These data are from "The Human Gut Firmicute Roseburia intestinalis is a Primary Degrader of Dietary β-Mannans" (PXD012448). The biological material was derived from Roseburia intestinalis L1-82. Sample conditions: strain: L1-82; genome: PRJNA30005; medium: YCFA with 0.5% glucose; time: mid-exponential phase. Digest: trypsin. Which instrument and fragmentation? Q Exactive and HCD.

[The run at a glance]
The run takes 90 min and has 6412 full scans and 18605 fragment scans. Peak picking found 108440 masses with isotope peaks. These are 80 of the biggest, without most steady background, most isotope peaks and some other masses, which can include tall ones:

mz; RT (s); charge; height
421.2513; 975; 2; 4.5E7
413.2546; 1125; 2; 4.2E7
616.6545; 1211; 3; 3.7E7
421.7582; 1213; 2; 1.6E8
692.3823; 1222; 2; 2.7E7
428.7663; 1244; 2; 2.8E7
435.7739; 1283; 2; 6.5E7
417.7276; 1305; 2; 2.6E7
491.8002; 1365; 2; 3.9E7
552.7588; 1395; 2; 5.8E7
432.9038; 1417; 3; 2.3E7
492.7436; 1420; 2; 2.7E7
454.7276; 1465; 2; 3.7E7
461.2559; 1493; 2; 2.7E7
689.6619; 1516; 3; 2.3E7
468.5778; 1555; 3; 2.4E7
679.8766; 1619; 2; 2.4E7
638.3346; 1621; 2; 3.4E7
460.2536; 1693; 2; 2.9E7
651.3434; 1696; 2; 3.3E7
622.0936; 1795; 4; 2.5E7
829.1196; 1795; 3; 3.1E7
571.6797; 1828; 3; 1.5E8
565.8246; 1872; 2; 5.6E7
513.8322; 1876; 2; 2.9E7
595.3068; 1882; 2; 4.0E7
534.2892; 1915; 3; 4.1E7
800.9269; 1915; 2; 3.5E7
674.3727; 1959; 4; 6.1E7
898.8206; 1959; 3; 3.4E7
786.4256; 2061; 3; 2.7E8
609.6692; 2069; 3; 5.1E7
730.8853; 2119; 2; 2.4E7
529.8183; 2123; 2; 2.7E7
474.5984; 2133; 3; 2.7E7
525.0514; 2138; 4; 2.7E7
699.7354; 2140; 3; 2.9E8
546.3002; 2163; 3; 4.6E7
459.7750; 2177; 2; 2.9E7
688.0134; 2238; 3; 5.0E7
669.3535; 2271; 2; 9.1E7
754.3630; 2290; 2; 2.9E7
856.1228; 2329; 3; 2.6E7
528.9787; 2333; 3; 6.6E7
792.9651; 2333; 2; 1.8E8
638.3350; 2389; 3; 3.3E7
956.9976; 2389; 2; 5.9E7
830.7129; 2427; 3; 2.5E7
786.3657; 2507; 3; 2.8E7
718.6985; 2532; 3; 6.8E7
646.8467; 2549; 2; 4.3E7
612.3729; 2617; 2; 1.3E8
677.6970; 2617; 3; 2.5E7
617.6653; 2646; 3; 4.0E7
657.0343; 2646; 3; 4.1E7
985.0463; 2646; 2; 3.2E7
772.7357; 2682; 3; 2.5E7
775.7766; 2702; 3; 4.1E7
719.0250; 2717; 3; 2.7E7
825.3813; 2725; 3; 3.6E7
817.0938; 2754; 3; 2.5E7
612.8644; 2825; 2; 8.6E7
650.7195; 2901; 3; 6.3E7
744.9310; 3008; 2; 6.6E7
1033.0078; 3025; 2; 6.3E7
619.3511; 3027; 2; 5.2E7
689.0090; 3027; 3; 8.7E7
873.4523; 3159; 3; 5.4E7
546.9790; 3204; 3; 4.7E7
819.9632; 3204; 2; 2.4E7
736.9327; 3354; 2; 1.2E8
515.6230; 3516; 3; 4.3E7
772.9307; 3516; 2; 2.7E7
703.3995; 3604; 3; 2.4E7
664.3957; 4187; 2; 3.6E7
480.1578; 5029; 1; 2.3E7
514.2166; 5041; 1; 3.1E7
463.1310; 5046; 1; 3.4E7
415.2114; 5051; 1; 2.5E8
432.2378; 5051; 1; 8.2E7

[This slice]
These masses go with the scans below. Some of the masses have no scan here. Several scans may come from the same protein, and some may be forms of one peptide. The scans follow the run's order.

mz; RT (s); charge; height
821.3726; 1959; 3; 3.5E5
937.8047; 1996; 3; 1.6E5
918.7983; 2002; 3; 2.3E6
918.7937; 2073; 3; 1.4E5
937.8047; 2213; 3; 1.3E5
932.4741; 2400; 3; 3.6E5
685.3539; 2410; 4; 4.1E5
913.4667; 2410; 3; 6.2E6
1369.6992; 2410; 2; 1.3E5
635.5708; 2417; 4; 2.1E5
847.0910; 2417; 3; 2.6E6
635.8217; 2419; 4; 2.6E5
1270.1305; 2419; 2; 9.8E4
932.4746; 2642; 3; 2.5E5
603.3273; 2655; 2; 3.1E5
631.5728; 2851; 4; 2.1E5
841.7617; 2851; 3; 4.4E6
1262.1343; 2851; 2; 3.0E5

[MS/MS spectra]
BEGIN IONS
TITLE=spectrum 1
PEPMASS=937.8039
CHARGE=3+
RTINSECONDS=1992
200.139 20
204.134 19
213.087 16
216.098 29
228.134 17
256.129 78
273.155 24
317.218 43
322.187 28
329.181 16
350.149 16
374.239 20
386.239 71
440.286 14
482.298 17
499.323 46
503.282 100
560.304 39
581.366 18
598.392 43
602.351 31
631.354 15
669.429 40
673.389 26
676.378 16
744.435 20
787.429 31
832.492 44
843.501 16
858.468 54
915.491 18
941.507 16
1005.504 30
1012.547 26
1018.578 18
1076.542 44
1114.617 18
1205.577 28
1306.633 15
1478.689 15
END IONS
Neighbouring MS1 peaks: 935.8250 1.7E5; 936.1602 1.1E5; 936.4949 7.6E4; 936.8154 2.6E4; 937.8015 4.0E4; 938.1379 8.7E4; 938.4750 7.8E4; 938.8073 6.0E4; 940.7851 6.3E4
Ions assigned: 216.098 [int(SQ)], 228.134 [int(AVG)], 256.129 [b2-NH3], 273.155 [b2], 317.218 [y3], 350.149 [int(YW)], 386.239 [b3], 482.298 [b4-NH3], 499.323 [b4], 503.282 [y5], 581.366 [b5-NH3], 598.392 [b5], 602.351 [y6], 669.429 [b6], 673.389 [y7], 787.429 [y8], 832.492 [b7], 858.468 [y9], 941.507 [y10-CH4SO], 1005.504 [y10], 1012.547 [y11-CH4SO], 1018.578 [b8], 1076.542 [y11], 1205.577 [y12], 1306.633 [y13]
Candidate sequences:
1. [Carbamidomethyl]-SKIIVAYWSQTGNTEAM[Oxidation]ANAVGEGIK [65%]
2. SK[Carbamidomethyl]IIVAYWSQTGNTEAM[Oxidation]ANAVGEGIK [5%]
The doubt is over which residue is modified.

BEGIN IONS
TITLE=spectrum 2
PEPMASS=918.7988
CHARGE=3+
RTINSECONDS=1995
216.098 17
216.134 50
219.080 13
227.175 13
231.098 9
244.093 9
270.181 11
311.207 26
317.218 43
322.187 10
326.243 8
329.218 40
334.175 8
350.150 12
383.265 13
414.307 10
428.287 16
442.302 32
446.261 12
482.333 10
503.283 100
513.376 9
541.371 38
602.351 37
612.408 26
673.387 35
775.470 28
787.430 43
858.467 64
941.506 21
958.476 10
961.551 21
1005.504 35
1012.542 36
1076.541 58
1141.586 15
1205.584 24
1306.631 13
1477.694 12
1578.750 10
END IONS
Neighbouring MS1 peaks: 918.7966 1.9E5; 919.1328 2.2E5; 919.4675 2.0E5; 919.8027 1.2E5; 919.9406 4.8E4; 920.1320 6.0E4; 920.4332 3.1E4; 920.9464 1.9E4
Ions assigned: 216.098 [int(SQ)], 216.134 [b2], 219.080 [int(AM[Oxidation])], 227.175 [int(II)], 231.098 [int(TE)], 244.093 [int(GEG)], 311.207 [b3-H2O], 317.218 [y3], 326.243 [int(IIV)], 329.218 [b3], 334.175 [int(VAY)], 350.150 [int(YW)], 414.307 [a4], 442.302 [b4], 446.261 [y4], 503.283 [y5], 513.376 [a5], 541.371 [b5], 602.351 [y6], 612.408 [b6], 673.387 [y7], 775.470 [b7], 787.430 [y8], 858.467 [y9], 941.506 [y10-CH4SO], 961.551 [b8], 1005.504 [y10], 1012.542 [y11-CH4SO], 1076.541 [y11], 1141.586 [y12-CH4SO], 1205.584 [y12], 1306.631 [y13], 1477.694 [y15], 1578.750 [y16]
Candidate sequences:
1. SKIIVAYWSQTGNTEAM[Oxidation]ANAVGEGIK [99%]

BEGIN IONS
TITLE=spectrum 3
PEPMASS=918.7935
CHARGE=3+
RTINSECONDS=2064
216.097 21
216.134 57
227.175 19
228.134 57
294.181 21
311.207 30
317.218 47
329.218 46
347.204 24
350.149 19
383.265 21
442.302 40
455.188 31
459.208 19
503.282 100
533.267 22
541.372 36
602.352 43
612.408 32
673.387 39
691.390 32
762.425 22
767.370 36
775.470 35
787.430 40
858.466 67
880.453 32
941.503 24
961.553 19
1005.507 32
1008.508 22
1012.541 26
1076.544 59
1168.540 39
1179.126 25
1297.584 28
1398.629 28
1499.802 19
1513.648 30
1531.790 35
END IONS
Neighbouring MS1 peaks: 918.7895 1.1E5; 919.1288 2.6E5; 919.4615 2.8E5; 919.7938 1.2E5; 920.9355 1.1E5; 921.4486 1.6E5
The same precursor as scan 2. Recurring here: scan 2's y3, y5, y6, y7, y8, y9, y10 and y11.
Ions assigned: 216.097 [int(SQ)], 216.134 [b2], 227.175 [int(II)], 228.134 [int(AVG)], 311.207 [b3-H2O], 317.218 [y3], 329.218 [b3], 350.149 [int(YW)], 442.302 [b4], 503.282 [y5], 541.372 [b5], 602.352 [y6], 612.408 [b6], 673.387 [y7], 775.470 [b7], 787.430 [y8], 858.466 [y9], 941.503 [y10-CH4SO], 961.553 [b8], 1005.507 [y10], 1012.541 [y11-CH4SO], 1076.544 [y11], 1531.790 [b14-H2O]
Candidate sequences:
1. SKIIVAYWSQTGNTEAM[Oxidation]ANAVGEGIK [90%]

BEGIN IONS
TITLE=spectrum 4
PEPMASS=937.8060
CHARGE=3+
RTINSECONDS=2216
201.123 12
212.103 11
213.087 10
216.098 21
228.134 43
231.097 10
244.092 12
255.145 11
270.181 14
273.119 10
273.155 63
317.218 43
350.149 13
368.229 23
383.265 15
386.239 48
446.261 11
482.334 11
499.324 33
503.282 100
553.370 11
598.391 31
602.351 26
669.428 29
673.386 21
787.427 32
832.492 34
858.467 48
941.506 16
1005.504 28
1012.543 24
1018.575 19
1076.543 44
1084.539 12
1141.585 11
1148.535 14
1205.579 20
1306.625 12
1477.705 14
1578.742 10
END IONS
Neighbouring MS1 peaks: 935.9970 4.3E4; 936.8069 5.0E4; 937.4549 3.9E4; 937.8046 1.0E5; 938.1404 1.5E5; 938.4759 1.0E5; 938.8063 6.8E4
Ions assigned: 213.087 [int(TE-H2O)], 216.098 [int(SQ)], 228.134 [int(AVG)], 231.097 [int(TE)], 244.092 [int(GEG)], 255.145 [b2-H2O], 273.119 [int(TGN)], 273.155 [b2], 317.218 [y3], 350.149 [int(YW)], 368.229 [b3-H2O], 386.239 [b3], 446.261 [y4], 499.324 [b4], 503.282 [y5], 598.391 [b5], 602.351 [y6], 669.428 [b6], 673.386 [y7], 787.427 [y8], 832.492 [b7], 858.467 [y9], 941.506 [y10-CH4SO], 1005.504 [y10], 1012.543 [y11-CH4SO], 1018.575 [b8], 1076.543 [y11], 1141.585 [y12-CH4SO], 1148.535 [y22-NH3++], 1205.579 [y12], 1306.625 [y13], 1477.705 [y15], 1578.742 [y16]
Candidate sequences:
1. [Carbamidomethyl]-SKIIVAYWSQTGNTEAM[Oxidation]ANAVGEGIK [40%]
2. SK[Carbamidomethyl]IIVAYWSQTGNTEAM[Oxidation]ANAVGEGIK [35%]
The doubt is over which residue is modified.

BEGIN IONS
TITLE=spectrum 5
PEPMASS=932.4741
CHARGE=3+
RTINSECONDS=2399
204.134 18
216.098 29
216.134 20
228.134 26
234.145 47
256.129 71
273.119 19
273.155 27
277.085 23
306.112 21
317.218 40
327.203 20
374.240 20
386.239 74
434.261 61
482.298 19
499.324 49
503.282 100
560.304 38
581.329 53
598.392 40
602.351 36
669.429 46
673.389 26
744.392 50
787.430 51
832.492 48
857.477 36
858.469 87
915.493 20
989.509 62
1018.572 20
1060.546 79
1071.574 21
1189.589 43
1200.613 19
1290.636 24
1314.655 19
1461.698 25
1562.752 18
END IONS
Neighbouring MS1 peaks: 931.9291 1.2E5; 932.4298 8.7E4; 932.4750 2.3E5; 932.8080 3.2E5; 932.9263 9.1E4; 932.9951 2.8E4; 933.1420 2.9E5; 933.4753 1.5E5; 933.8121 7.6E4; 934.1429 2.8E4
Relative to scan 2, this peptide measures about 41.03 Da heavier. Shared peaks include scan 2's y3, y5, y6, y7, y8 and y9.
Ions assigned: 216.098 [int(SQ)], 228.134 [int(AVG)], 256.129 [b2-NH3], 273.119 [int(TGN)], 273.155 [b2], 317.218 [y3], 386.239 [b3], 482.298 [b4-NH3], 499.324 [b4], 503.282 [y5], 598.392 [b5], 602.351 [y6], 669.429 [b6], 673.389 [y7], 744.392 [b13-H2O++], 787.430 [y8], 832.492 [b7], 858.469 [y9], 989.509 [y10], 1018.572 [b8], 1060.546 [y11], 1189.589 [y12], 1290.636 [y13], 1461.698 [y15], 1562.752 [y16]
Candidate sequences:
1. [Carbamidomethyl]-SKIIVAYWSQTGNTEAMANAVGEGIK [50%]
2. SK[Carbamidomethyl]IIVAYWSQTGNTEAMANAVGEGIK [20%]
The doubt is over which residue is modified.

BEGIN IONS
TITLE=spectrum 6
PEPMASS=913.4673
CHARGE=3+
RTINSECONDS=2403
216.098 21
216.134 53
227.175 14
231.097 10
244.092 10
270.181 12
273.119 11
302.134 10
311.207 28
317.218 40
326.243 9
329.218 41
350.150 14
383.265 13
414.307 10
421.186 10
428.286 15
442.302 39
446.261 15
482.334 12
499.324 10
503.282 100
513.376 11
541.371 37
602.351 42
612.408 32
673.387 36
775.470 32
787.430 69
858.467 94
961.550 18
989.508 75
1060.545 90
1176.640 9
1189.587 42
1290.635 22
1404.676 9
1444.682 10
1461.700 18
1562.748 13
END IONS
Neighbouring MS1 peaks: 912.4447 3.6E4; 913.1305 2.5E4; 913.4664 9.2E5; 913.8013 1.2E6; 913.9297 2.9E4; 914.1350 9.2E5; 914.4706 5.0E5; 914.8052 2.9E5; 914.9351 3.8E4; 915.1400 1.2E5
Against scan 3, the neutral mass is about 15.98 Da lighter. Recurring here: scan 3's b7, b8, y3, y5, y6, y7, y8 and y9. Shifted by that mass: that scan's y10 to 989.508, y11 to 1060.545.
Ions assigned: 216.098 [int(SQ)], 216.134 [b2], 227.175 [int(II)], 231.097 [int(TE)], 244.092 [int(GEG)], 273.119 [int(TGN)], 302.134 [int(TEA)], 311.207 [b3-H2O], 317.218 [y3], 326.243 [int(IIV)], 329.218 [b3], 350.150 [int(YW)], 414.307 [a4], 421.186 [int(AYW)], 442.302 [b4], 446.261 [y4], 503.282 [y5], 513.376 [a5], 541.371 [b5], 602.351 [y6], 612.408 [b6], 673.387 [y7], 775.470 [b7], 787.430 [y8], 858.467 [y9], 961.550 [b8], 989.508 [y10], 1060.545 [y11], 1176.640 [b10], 1189.587 [y12], 1290.635 [y13], 1404.676 [y14], 1444.682 [y15-NH3], 1461.700 [y15], 1562.748 [y16]
Candidate sequences:
1. SKIIVAYWSQTGNTEAMANAVGEGIK [99%]

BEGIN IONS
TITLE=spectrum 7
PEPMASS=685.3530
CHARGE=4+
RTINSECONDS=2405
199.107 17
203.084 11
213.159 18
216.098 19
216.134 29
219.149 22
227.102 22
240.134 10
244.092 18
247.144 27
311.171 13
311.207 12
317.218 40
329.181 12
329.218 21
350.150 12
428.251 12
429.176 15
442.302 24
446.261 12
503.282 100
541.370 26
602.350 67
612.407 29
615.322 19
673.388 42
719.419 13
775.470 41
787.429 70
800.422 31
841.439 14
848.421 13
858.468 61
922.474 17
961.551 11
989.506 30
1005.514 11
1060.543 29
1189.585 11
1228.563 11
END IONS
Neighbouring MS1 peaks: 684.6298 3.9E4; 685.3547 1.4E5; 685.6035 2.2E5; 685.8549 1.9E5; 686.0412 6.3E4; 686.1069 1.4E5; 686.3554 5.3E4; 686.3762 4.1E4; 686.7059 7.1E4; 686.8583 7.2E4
The same neutral mass as scan 6, at another charge and at about the same time. Recurring here: scan 6's y5, y6, y7, y8, y9, y10, y11 and y12.
Ions assigned: 199.107 [b2-NH3], 203.084 [int(AM)], 213.159 [int(IV)], 216.098 [int(SQ)], 216.134 [b2], 244.092 [int(GEG)], 311.207 [b3-H2O], 317.218 [y3], 329.218 [b3], 350.150 [int(YW)], 428.251 [y4-H2O], 442.302 [b4], 446.261 [y4], 503.282 [y5], 541.370 [b5], 602.350 [y6], 612.407 [b6], 673.388 [y7], 775.470 [b7], 787.429 [y8], 841.439 [y9-NH3], 858.468 [y9], 961.551 [b8], 989.506 [y10], 1060.543 [y11], 1189.585 [y12]
Candidate sequences:
1. SKIIVAYWSQTGNTEAMANAVGEGIK [99%]

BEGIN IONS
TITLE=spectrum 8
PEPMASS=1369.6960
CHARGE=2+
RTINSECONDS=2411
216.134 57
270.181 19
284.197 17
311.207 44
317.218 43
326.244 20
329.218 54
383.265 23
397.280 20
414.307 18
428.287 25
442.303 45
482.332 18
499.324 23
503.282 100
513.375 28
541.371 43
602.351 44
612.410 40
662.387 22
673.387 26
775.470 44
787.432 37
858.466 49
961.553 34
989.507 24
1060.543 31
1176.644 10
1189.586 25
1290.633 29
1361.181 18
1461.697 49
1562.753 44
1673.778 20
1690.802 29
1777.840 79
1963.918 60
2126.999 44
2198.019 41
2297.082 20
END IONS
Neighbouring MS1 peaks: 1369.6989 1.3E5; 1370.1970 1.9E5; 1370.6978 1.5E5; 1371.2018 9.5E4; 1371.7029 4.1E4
Same neutral mass as scan 6, in a different charge state and at about the same time. Recurring here: that scan's y8, y9, y10, y11, y12, y13, y15 and y16.
Ions assigned: 216.134 [b2], 284.197 [int(IVA)], 311.207 [b3-H2O], 317.218 [y3], 326.244 [int(IIV)], 329.218 [b3], 397.280 [int(IIVA)], 414.307 [a4], 442.303 [b4], 503.282 [y5], 513.375 [a5], 541.371 [b5], 602.351 [y6], 612.410 [b6], 673.387 [y7], 775.470 [b7], 787.432 [y8], 858.466 [y9], 961.553 [b8], 989.507 [y10], 1060.543 [y11], 1176.644 [b10], 1189.586 [y12], 1290.633 [y13], 1361.181 [precursor-NH3++], 1461.697 [y15], 1562.753 [y16], 1673.778 [y17-NH3], 1690.802 [y17], 1777.840 [y18], 1963.918 [y19], 2126.999 [y20], 2198.019 [y21], 2297.082 [y22]
Candidate sequences:
1. SKIIVAYWSQTGNTEAMANAVGEGIK [99%]

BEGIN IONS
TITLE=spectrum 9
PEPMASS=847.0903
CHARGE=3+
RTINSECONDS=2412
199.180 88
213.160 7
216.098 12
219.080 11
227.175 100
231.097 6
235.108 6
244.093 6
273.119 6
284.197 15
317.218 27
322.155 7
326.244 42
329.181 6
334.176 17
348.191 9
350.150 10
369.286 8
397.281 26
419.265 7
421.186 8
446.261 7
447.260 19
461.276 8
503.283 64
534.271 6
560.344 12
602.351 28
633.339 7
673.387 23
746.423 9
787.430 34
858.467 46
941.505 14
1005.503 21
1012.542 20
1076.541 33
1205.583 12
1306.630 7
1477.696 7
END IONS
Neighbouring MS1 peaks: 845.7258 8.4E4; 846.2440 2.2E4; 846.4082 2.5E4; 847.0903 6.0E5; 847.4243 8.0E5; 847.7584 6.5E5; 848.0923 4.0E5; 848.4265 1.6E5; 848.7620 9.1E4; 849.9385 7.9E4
Against scan 3, the neutral mass is about 215.11 Da lighter. Shared peaks include scan 3's y3, y5, y6, y7, y8, y9, y10 and y11.
Ions assigned: 199.180 [a2], 213.160 [int(IV)], 216.098 [int(SQ)], 219.080 [int(AM[Oxidation])], 227.175 [b2], 231.097 [int(TE)], 235.108 [int(AY)], 244.093 [int(GEG)], 273.119 [int(TGN)], 284.197 [int(IVA)], 317.218 [y3], 322.155 [int(YW-CO)], 326.244 [b3], 334.176 [int(VAY)], 350.150 [int(YW)], 369.286 [a4], 397.281 [b4], 421.186 [int(AYW)], 446.261 [y4], 447.260 [int(IVAY)], 503.283 [y5], 560.344 [b5], 602.351 [y6], 673.387 [y7], 746.423 [b6], 787.430 [y8], 858.467 [y9], 941.505 [y10-CH4SO], 1005.503 [y10], 1012.542 [y11-CH4SO], 1076.541 [y11], 1205.583 [y12], 1306.630 [y13], 1477.696 [y15]
Candidate sequences:
1. IIVAYWSQTGNTEAM[Oxidation]ANAVGEGIK [99%]

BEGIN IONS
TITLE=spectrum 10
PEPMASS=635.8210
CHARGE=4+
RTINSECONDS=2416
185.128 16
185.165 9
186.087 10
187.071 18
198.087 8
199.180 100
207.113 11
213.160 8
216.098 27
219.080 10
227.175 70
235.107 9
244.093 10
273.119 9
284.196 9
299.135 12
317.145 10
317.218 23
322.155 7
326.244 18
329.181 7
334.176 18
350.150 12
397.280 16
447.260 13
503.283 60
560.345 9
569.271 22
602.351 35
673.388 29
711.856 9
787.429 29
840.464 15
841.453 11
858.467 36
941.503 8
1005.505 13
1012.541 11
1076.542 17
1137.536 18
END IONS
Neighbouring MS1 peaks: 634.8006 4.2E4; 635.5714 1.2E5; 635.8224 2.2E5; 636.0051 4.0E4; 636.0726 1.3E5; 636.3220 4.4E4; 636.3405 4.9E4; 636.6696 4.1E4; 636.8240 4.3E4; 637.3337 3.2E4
Ions assigned: 185.165 [int(IV-CO)], 186.087 [int(AN)], 187.071 [int(GE)], 198.087 [int(SQ-H2O)], 199.180 [a2], 207.113 [int(AY-CO)], 213.160 [int(IV)], 216.098 [int(SQ)], 219.080 [int(AM[Oxidation])], 227.175 [b2], 235.107 [int(AY)], 244.093 [int(GEG)], 273.119 [int(TGN)], 284.196 [int(IVA)], 299.135 [int(SQT-H2O)], 317.145 [int(SQT)], 317.218 [y3], 322.155 [int(YW-CO)], 326.244 [b3], 334.176 [int(VAY)], 350.150 [int(YW)], 397.280 [b4], 447.260 [int(IVAY)], 503.283 [y5], 560.345 [b5], 602.351 [y6], 673.388 [y7], 787.429 [y8], 840.464 [y9-H2O], 858.467 [y9], 941.503 [y10-CH4SO], 1005.505 [y10], 1012.541 [y11-CH4SO], 1076.542 [y11]
Candidate sequences:
1. IIVAYWSQTGNTEAM[Oxidation]ANAVGEGIK isolated at M+1 [95%]

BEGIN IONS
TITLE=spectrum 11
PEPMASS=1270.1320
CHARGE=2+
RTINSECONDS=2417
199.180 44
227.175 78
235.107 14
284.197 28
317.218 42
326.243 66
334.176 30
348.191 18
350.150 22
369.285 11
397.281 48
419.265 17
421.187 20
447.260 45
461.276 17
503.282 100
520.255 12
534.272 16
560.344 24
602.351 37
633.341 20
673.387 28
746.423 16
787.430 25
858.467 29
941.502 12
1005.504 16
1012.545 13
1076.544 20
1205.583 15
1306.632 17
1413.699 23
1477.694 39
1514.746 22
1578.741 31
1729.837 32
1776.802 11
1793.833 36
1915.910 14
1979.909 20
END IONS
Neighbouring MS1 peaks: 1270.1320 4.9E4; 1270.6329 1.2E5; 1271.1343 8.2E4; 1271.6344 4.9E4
Same neutral mass as scan 9, at another charge and at about the same time. The peaks in common include that scan's y7, y8, y9, y10, y11, y12, y13 and y15.
Ions assigned: 199.180 [a2], 227.175 [b2], 235.107 [int(AY)], 284.197 [int(IVA)], 317.218 [y3], 326.243 [b3], 334.176 [int(VAY)], 350.150 [int(YW)], 369.285 [a4], 397.281 [b4], 421.187 [int(AYW)], 447.260 [int(IVAY)], 503.282 [y5], 520.255 [int(VAYW)], 560.344 [b5], 602.351 [y6], 673.387 [y7], 746.423 [b6], 787.430 [y8], 858.467 [y9], 941.502 [y10-CH4SO], 1005.504 [y10], 1012.545 [y11-CH4SO], 1076.544 [y11], 1205.583 [y12], 1306.632 [y13], 1413.699 [y15-CH4SO], 1477.694 [y15], 1514.746 [y16-CH4SO], 1578.741 [y16], 1729.837 [y18-CH4SO], 1776.802 [y18-NH3], 1793.833 [y18], 1915.910 [y19-CH4SO], 1979.909 [y19]
Candidate sequences:
1. IIVAYWSQTGNTEAM[Oxidation]ANAVGEGIK [99%]

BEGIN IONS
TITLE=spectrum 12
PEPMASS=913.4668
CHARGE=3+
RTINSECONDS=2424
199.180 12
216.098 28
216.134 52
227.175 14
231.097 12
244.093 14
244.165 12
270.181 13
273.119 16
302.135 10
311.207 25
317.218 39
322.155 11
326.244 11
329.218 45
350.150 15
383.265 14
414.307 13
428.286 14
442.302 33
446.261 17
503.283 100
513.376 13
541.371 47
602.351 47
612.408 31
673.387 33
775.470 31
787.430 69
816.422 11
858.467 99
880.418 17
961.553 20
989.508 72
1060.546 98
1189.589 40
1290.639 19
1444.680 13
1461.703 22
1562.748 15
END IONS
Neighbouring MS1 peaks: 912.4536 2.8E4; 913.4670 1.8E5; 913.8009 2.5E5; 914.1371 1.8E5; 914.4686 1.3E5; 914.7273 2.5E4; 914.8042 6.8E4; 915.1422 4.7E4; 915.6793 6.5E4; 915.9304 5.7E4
The same neutral mass as scan 8, at another charge and at about the same time. Recurring here: that scan's y8, y9, y10, y11, y12, y13, y15 and y16.
Ions assigned: 199.180 [int(II-CO)], 216.098 [int(SQ)], 216.134 [b2], 227.175 [int(II)], 231.097 [int(TE)], 244.093 [int(GEG)], 273.119 [int(TGN)], 302.135 [int(TEA)], 311.207 [b3-H2O], 317.218 [y3], 322.155 [int(YW-CO)], 326.244 [int(IIV)], 329.218 [b3], 350.150 [int(YW)], 414.307 [a4], 442.302 [b4], 446.261 [y4], 503.283 [y5], 513.376 [a5], 541.371 [b5], 602.351 [y6], 612.408 [b6], 673.387 [y7], 775.470 [b7], 787.430 [y8], 858.467 [y9], 880.418 [y18-H2O++], 961.553 [b8], 989.508 [y10], 1060.546 [y11], 1189.589 [y12], 1290.639 [y13], 1444.680 [y15-NH3], 1461.703 [y15], 1562.748 [y16]
Candidate sequences:
1. SKIIVAYWSQTGNTEAMANAVGEGIK [99%]

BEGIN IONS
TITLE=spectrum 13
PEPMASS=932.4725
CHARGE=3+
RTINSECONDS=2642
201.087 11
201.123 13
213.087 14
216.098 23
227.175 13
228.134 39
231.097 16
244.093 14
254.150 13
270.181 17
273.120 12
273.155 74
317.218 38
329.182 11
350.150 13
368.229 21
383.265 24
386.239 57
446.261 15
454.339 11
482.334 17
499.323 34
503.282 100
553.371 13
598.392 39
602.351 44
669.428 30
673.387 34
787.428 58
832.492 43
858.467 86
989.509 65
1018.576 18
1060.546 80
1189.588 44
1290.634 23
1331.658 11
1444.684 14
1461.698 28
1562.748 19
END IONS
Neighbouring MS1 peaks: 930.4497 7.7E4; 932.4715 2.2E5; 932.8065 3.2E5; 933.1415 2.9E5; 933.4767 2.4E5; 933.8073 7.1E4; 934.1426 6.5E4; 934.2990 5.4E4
Ions assigned: 201.087 [int(EA)], 213.087 [int(TE-H2O)], 216.098 [int(SQ)], 227.175 [int(II)], 228.134 [int(AVG)], 231.097 [int(TE)], 244.093 [int(GEG)], 273.120 [int(TGN)], 273.155 [b2], 317.218 [y3], 350.150 [int(YW)], 368.229 [b3-H2O], 386.239 [b3], 446.261 [y4], 499.323 [b4], 503.282 [y5], 598.392 [b5], 602.351 [y6], 669.428 [b6], 673.387 [y7], 787.428 [y8], 832.492 [b7], 858.467 [y9], 989.509 [y10], 1018.576 [b8], 1060.546 [y11], 1189.588 [y12], 1290.634 [y13], 1444.684 [y15-NH3], 1461.698 [y15], 1562.748 [y16]
Candidate sequences:
1. SK[Carbamidomethyl]IIVAYWSQTGNTEAMANAVGEGIK [50%]
2. [Carbamidomethyl]-SKIIVAYWSQTGNTEAMANAVGEGIK [25%]
The doubt is over which residue is modified.

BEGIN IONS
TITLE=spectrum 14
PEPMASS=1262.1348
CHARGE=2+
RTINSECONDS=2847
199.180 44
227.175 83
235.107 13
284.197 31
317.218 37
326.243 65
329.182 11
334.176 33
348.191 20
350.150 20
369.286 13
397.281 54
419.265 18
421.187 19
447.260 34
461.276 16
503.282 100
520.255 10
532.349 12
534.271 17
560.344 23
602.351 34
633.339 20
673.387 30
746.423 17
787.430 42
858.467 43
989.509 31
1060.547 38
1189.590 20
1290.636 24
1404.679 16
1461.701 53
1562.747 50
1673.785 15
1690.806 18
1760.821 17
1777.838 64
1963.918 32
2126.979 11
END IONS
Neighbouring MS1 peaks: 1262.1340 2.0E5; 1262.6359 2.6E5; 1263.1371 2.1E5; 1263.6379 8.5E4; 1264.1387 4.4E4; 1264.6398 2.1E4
Compared with scan 9, this peptide measures about 15.99 Da lighter. Recurring here: scan 9's b5, b6, y3, y5, y6, y7, y8 and y9. Shifted by that mass: that scan's y10 to 989.509, y11 to 1060.547, y12 to 1189.590, y13 to 1290.636, y15 to 1461.701.
Ions assigned: 199.180 [a2], 227.175 [b2], 235.107 [int(AY)], 284.197 [int(IVA)], 317.218 [y3], 326.243 [b3], 334.176 [int(VAY)], 350.150 [int(YW)], 369.286 [a4], 397.281 [b4], 421.187 [int(AYW)], 447.260 [int(IVAY)], 503.282 [y5], 520.255 [int(VAYW)], 532.349 [a5], 560.344 [b5], 602.351 [y6], 673.387 [y7], 746.423 [b6], 787.430 [y8], 858.467 [y9], 989.509 [y10], 1060.547 [y11], 1189.590 [y12], 1290.636 [y13], 1404.679 [y14], 1461.701 [y15], 1562.747 [y16], 1673.785 [y17-NH3], 1690.806 [y17], 1760.821 [y18-NH3], 1777.838 [y18], 1963.918 [y19], 2126.979 [y20]
Candidate sequences:
1. IIVAYWSQTGNTEAMANAVGEGIK [99%]

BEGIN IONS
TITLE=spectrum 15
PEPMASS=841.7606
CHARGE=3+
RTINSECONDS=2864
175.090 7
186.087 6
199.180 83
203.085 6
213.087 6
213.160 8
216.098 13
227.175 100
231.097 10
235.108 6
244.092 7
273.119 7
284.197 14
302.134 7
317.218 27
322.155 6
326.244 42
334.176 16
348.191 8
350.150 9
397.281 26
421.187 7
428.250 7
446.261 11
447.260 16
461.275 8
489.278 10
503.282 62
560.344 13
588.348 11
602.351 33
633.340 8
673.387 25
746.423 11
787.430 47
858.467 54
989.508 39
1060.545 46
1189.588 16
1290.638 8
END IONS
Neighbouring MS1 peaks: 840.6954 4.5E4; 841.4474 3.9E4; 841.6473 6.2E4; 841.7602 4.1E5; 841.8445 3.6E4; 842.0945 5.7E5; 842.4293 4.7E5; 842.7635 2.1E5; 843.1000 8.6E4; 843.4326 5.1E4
The same neutral mass as scan 14, in a different charge state and at about the same time. Recurring here: that scan's y6, y7, y8, y9, y10, y11, y12 and y13.
Ions assigned: 175.090 [int(AM-CO)], 186.087 [int(AN)], 199.180 [a2], 203.085 [int(AM)], 213.087 [int(TE-H2O)], 213.160 [int(IV)], 216.098 [int(SQ)], 227.175 [b2], 231.097 [int(TE)], 235.108 [int(AY)], 244.092 [int(GEG)], 273.119 [int(TGN)], 284.197 [int(IVA)], 302.134 [int(TEA)], 317.218 [y3], 322.155 [int(YW-CO)], 326.244 [b3], 334.176 [int(VAY)], 350.150 [int(YW)], 397.281 [b4], 421.187 [int(AYW)], 428.250 [y4-H2O], 446.261 [y4], 447.260 [int(IVAY)], 503.282 [y5], 560.344 [b5], 602.351 [y6], 673.387 [y7], 746.423 [b6], 787.430 [y8], 858.467 [y9], 989.508 [y10], 1060.545 [y11], 1189.588 [y12], 1290.638 [y13]
Candidate sequences:
1. IIVAYWSQTGNTEAMANAVGEGIK [99%]

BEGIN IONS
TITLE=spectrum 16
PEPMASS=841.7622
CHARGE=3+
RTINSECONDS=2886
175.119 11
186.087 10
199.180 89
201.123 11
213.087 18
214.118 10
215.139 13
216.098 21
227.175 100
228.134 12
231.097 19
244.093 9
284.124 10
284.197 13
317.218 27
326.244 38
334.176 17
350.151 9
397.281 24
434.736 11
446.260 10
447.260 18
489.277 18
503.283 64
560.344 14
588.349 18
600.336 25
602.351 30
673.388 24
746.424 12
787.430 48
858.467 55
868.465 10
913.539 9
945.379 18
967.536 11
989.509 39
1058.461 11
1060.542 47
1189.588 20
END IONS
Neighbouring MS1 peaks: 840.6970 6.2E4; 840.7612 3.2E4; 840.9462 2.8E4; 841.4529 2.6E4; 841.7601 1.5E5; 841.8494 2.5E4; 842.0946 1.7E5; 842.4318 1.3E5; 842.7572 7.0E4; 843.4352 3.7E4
The same precursor as scan 15 and at about the same time. The peaks in common include scan 15's y5, y6, y7, y8, y9, y10, y11 and y12.
Ions assigned: 186.087 [int(AN)], 199.180 [a2], 213.087 [int(TE-H2O)], 216.098 [int(SQ)], 227.175 [b2], 228.134 [int(AVG)], 231.097 [int(TE)], 244.093 [int(GEG)], 284.197 [int(IVA)], 317.218 [y3], 326.244 [b3], 334.176 [int(VAY)], 350.151 [int(YW)], 397.281 [b4], 446.260 [y4], 447.260 [int(IVAY)], 503.283 [y5], 560.344 [b5], 602.351 [y6], 673.388 [y7], 746.424 [b6], 787.430 [y8], 858.467 [y9], 989.509 [y10], 1060.542 [y11], 1189.588 [y12]
Candidate sequences:
1. IIVAYWSQTGNTEAMANAVGEGIK [99%]

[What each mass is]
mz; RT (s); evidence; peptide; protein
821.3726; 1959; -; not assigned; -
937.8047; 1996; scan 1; [Carbamidomethyl]-SKIIVAYWSQTGNTEAM[Oxidation]ANAVGEGIK (uncertain); Flavodoxin (C7GFB2), if the peptide is right
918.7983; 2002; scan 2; SKIIVAYWSQTGNTEAM[Oxidation]ANAVGEGIK; Flavodoxin (C7GFB2)
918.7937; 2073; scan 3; SKIIVAYWSQTGNTEAM[Oxidation]ANAVGEGIK; Flavodoxin (C7GFB2)
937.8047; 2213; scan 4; [Carbamidomethyl]-SKIIVAYWSQTGNTEAM[Oxidation]ANAVGEGIK (only a guess); Flavodoxin (C7GFB2), if the peptide is right
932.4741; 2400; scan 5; [Carbamidomethyl]-SKIIVAYWSQTGNTEAMANAVGEGIK (uncertain); Flavodoxin (C7GFB2), if the peptide is right
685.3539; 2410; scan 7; SKIIVAYWSQTGNTEAMANAVGEGIK; Flavodoxin (C7GFB2)
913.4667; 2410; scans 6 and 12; SKIIVAYWSQTGNTEAMANAVGEGIK; Flavodoxin (C7GFB2)
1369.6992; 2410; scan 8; SKIIVAYWSQTGNTEAMANAVGEGIK; Flavodoxin (C7GFB2)
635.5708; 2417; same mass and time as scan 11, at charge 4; IIVAYWSQTGNTEAM[Oxidation]ANAVGEGIK; Flavodoxin (C7GFB2)
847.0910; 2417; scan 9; IIVAYWSQTGNTEAM[Oxidation]ANAVGEGIK; Flavodoxin (C7GFB2)
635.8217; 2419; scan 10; IIVAYWSQTGNTEAM[Oxidation]ANAVGEGIK isolated at M+1; Flavodoxin (C7GFB2)
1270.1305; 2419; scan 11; IIVAYWSQTGNTEAM[Oxidation]ANAVGEGIK; Flavodoxin (C7GFB2)
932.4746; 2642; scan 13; SK[Carbamidomethyl]IIVAYWSQTGNTEAMANAVGEGIK (only a guess); Flavodoxin (C7GFB2), if the peptide is right
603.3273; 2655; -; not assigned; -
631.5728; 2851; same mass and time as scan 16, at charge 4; IIVAYWSQTGNTEAMANAVGEGIK; Flavodoxin (C7GFB2)
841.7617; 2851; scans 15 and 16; IIVAYWSQTGNTEAMANAVGEGIK; Flavodoxin (C7GFB2)
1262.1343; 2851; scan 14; IIVAYWSQTGNTEAMANAVGEGIK; Flavodoxin (C7GFB2)

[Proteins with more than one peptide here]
- Scans 2, 3, 6, 7, 8, 9, 10, 11, 12, 14, 15 and 16: 2 peptides of Flavodoxin (ROSINTL182_08617, C7GFB2). These scans cover residues 13-38 of its 152 residues. Scans 1, 4, 5 and 13 may belong here too.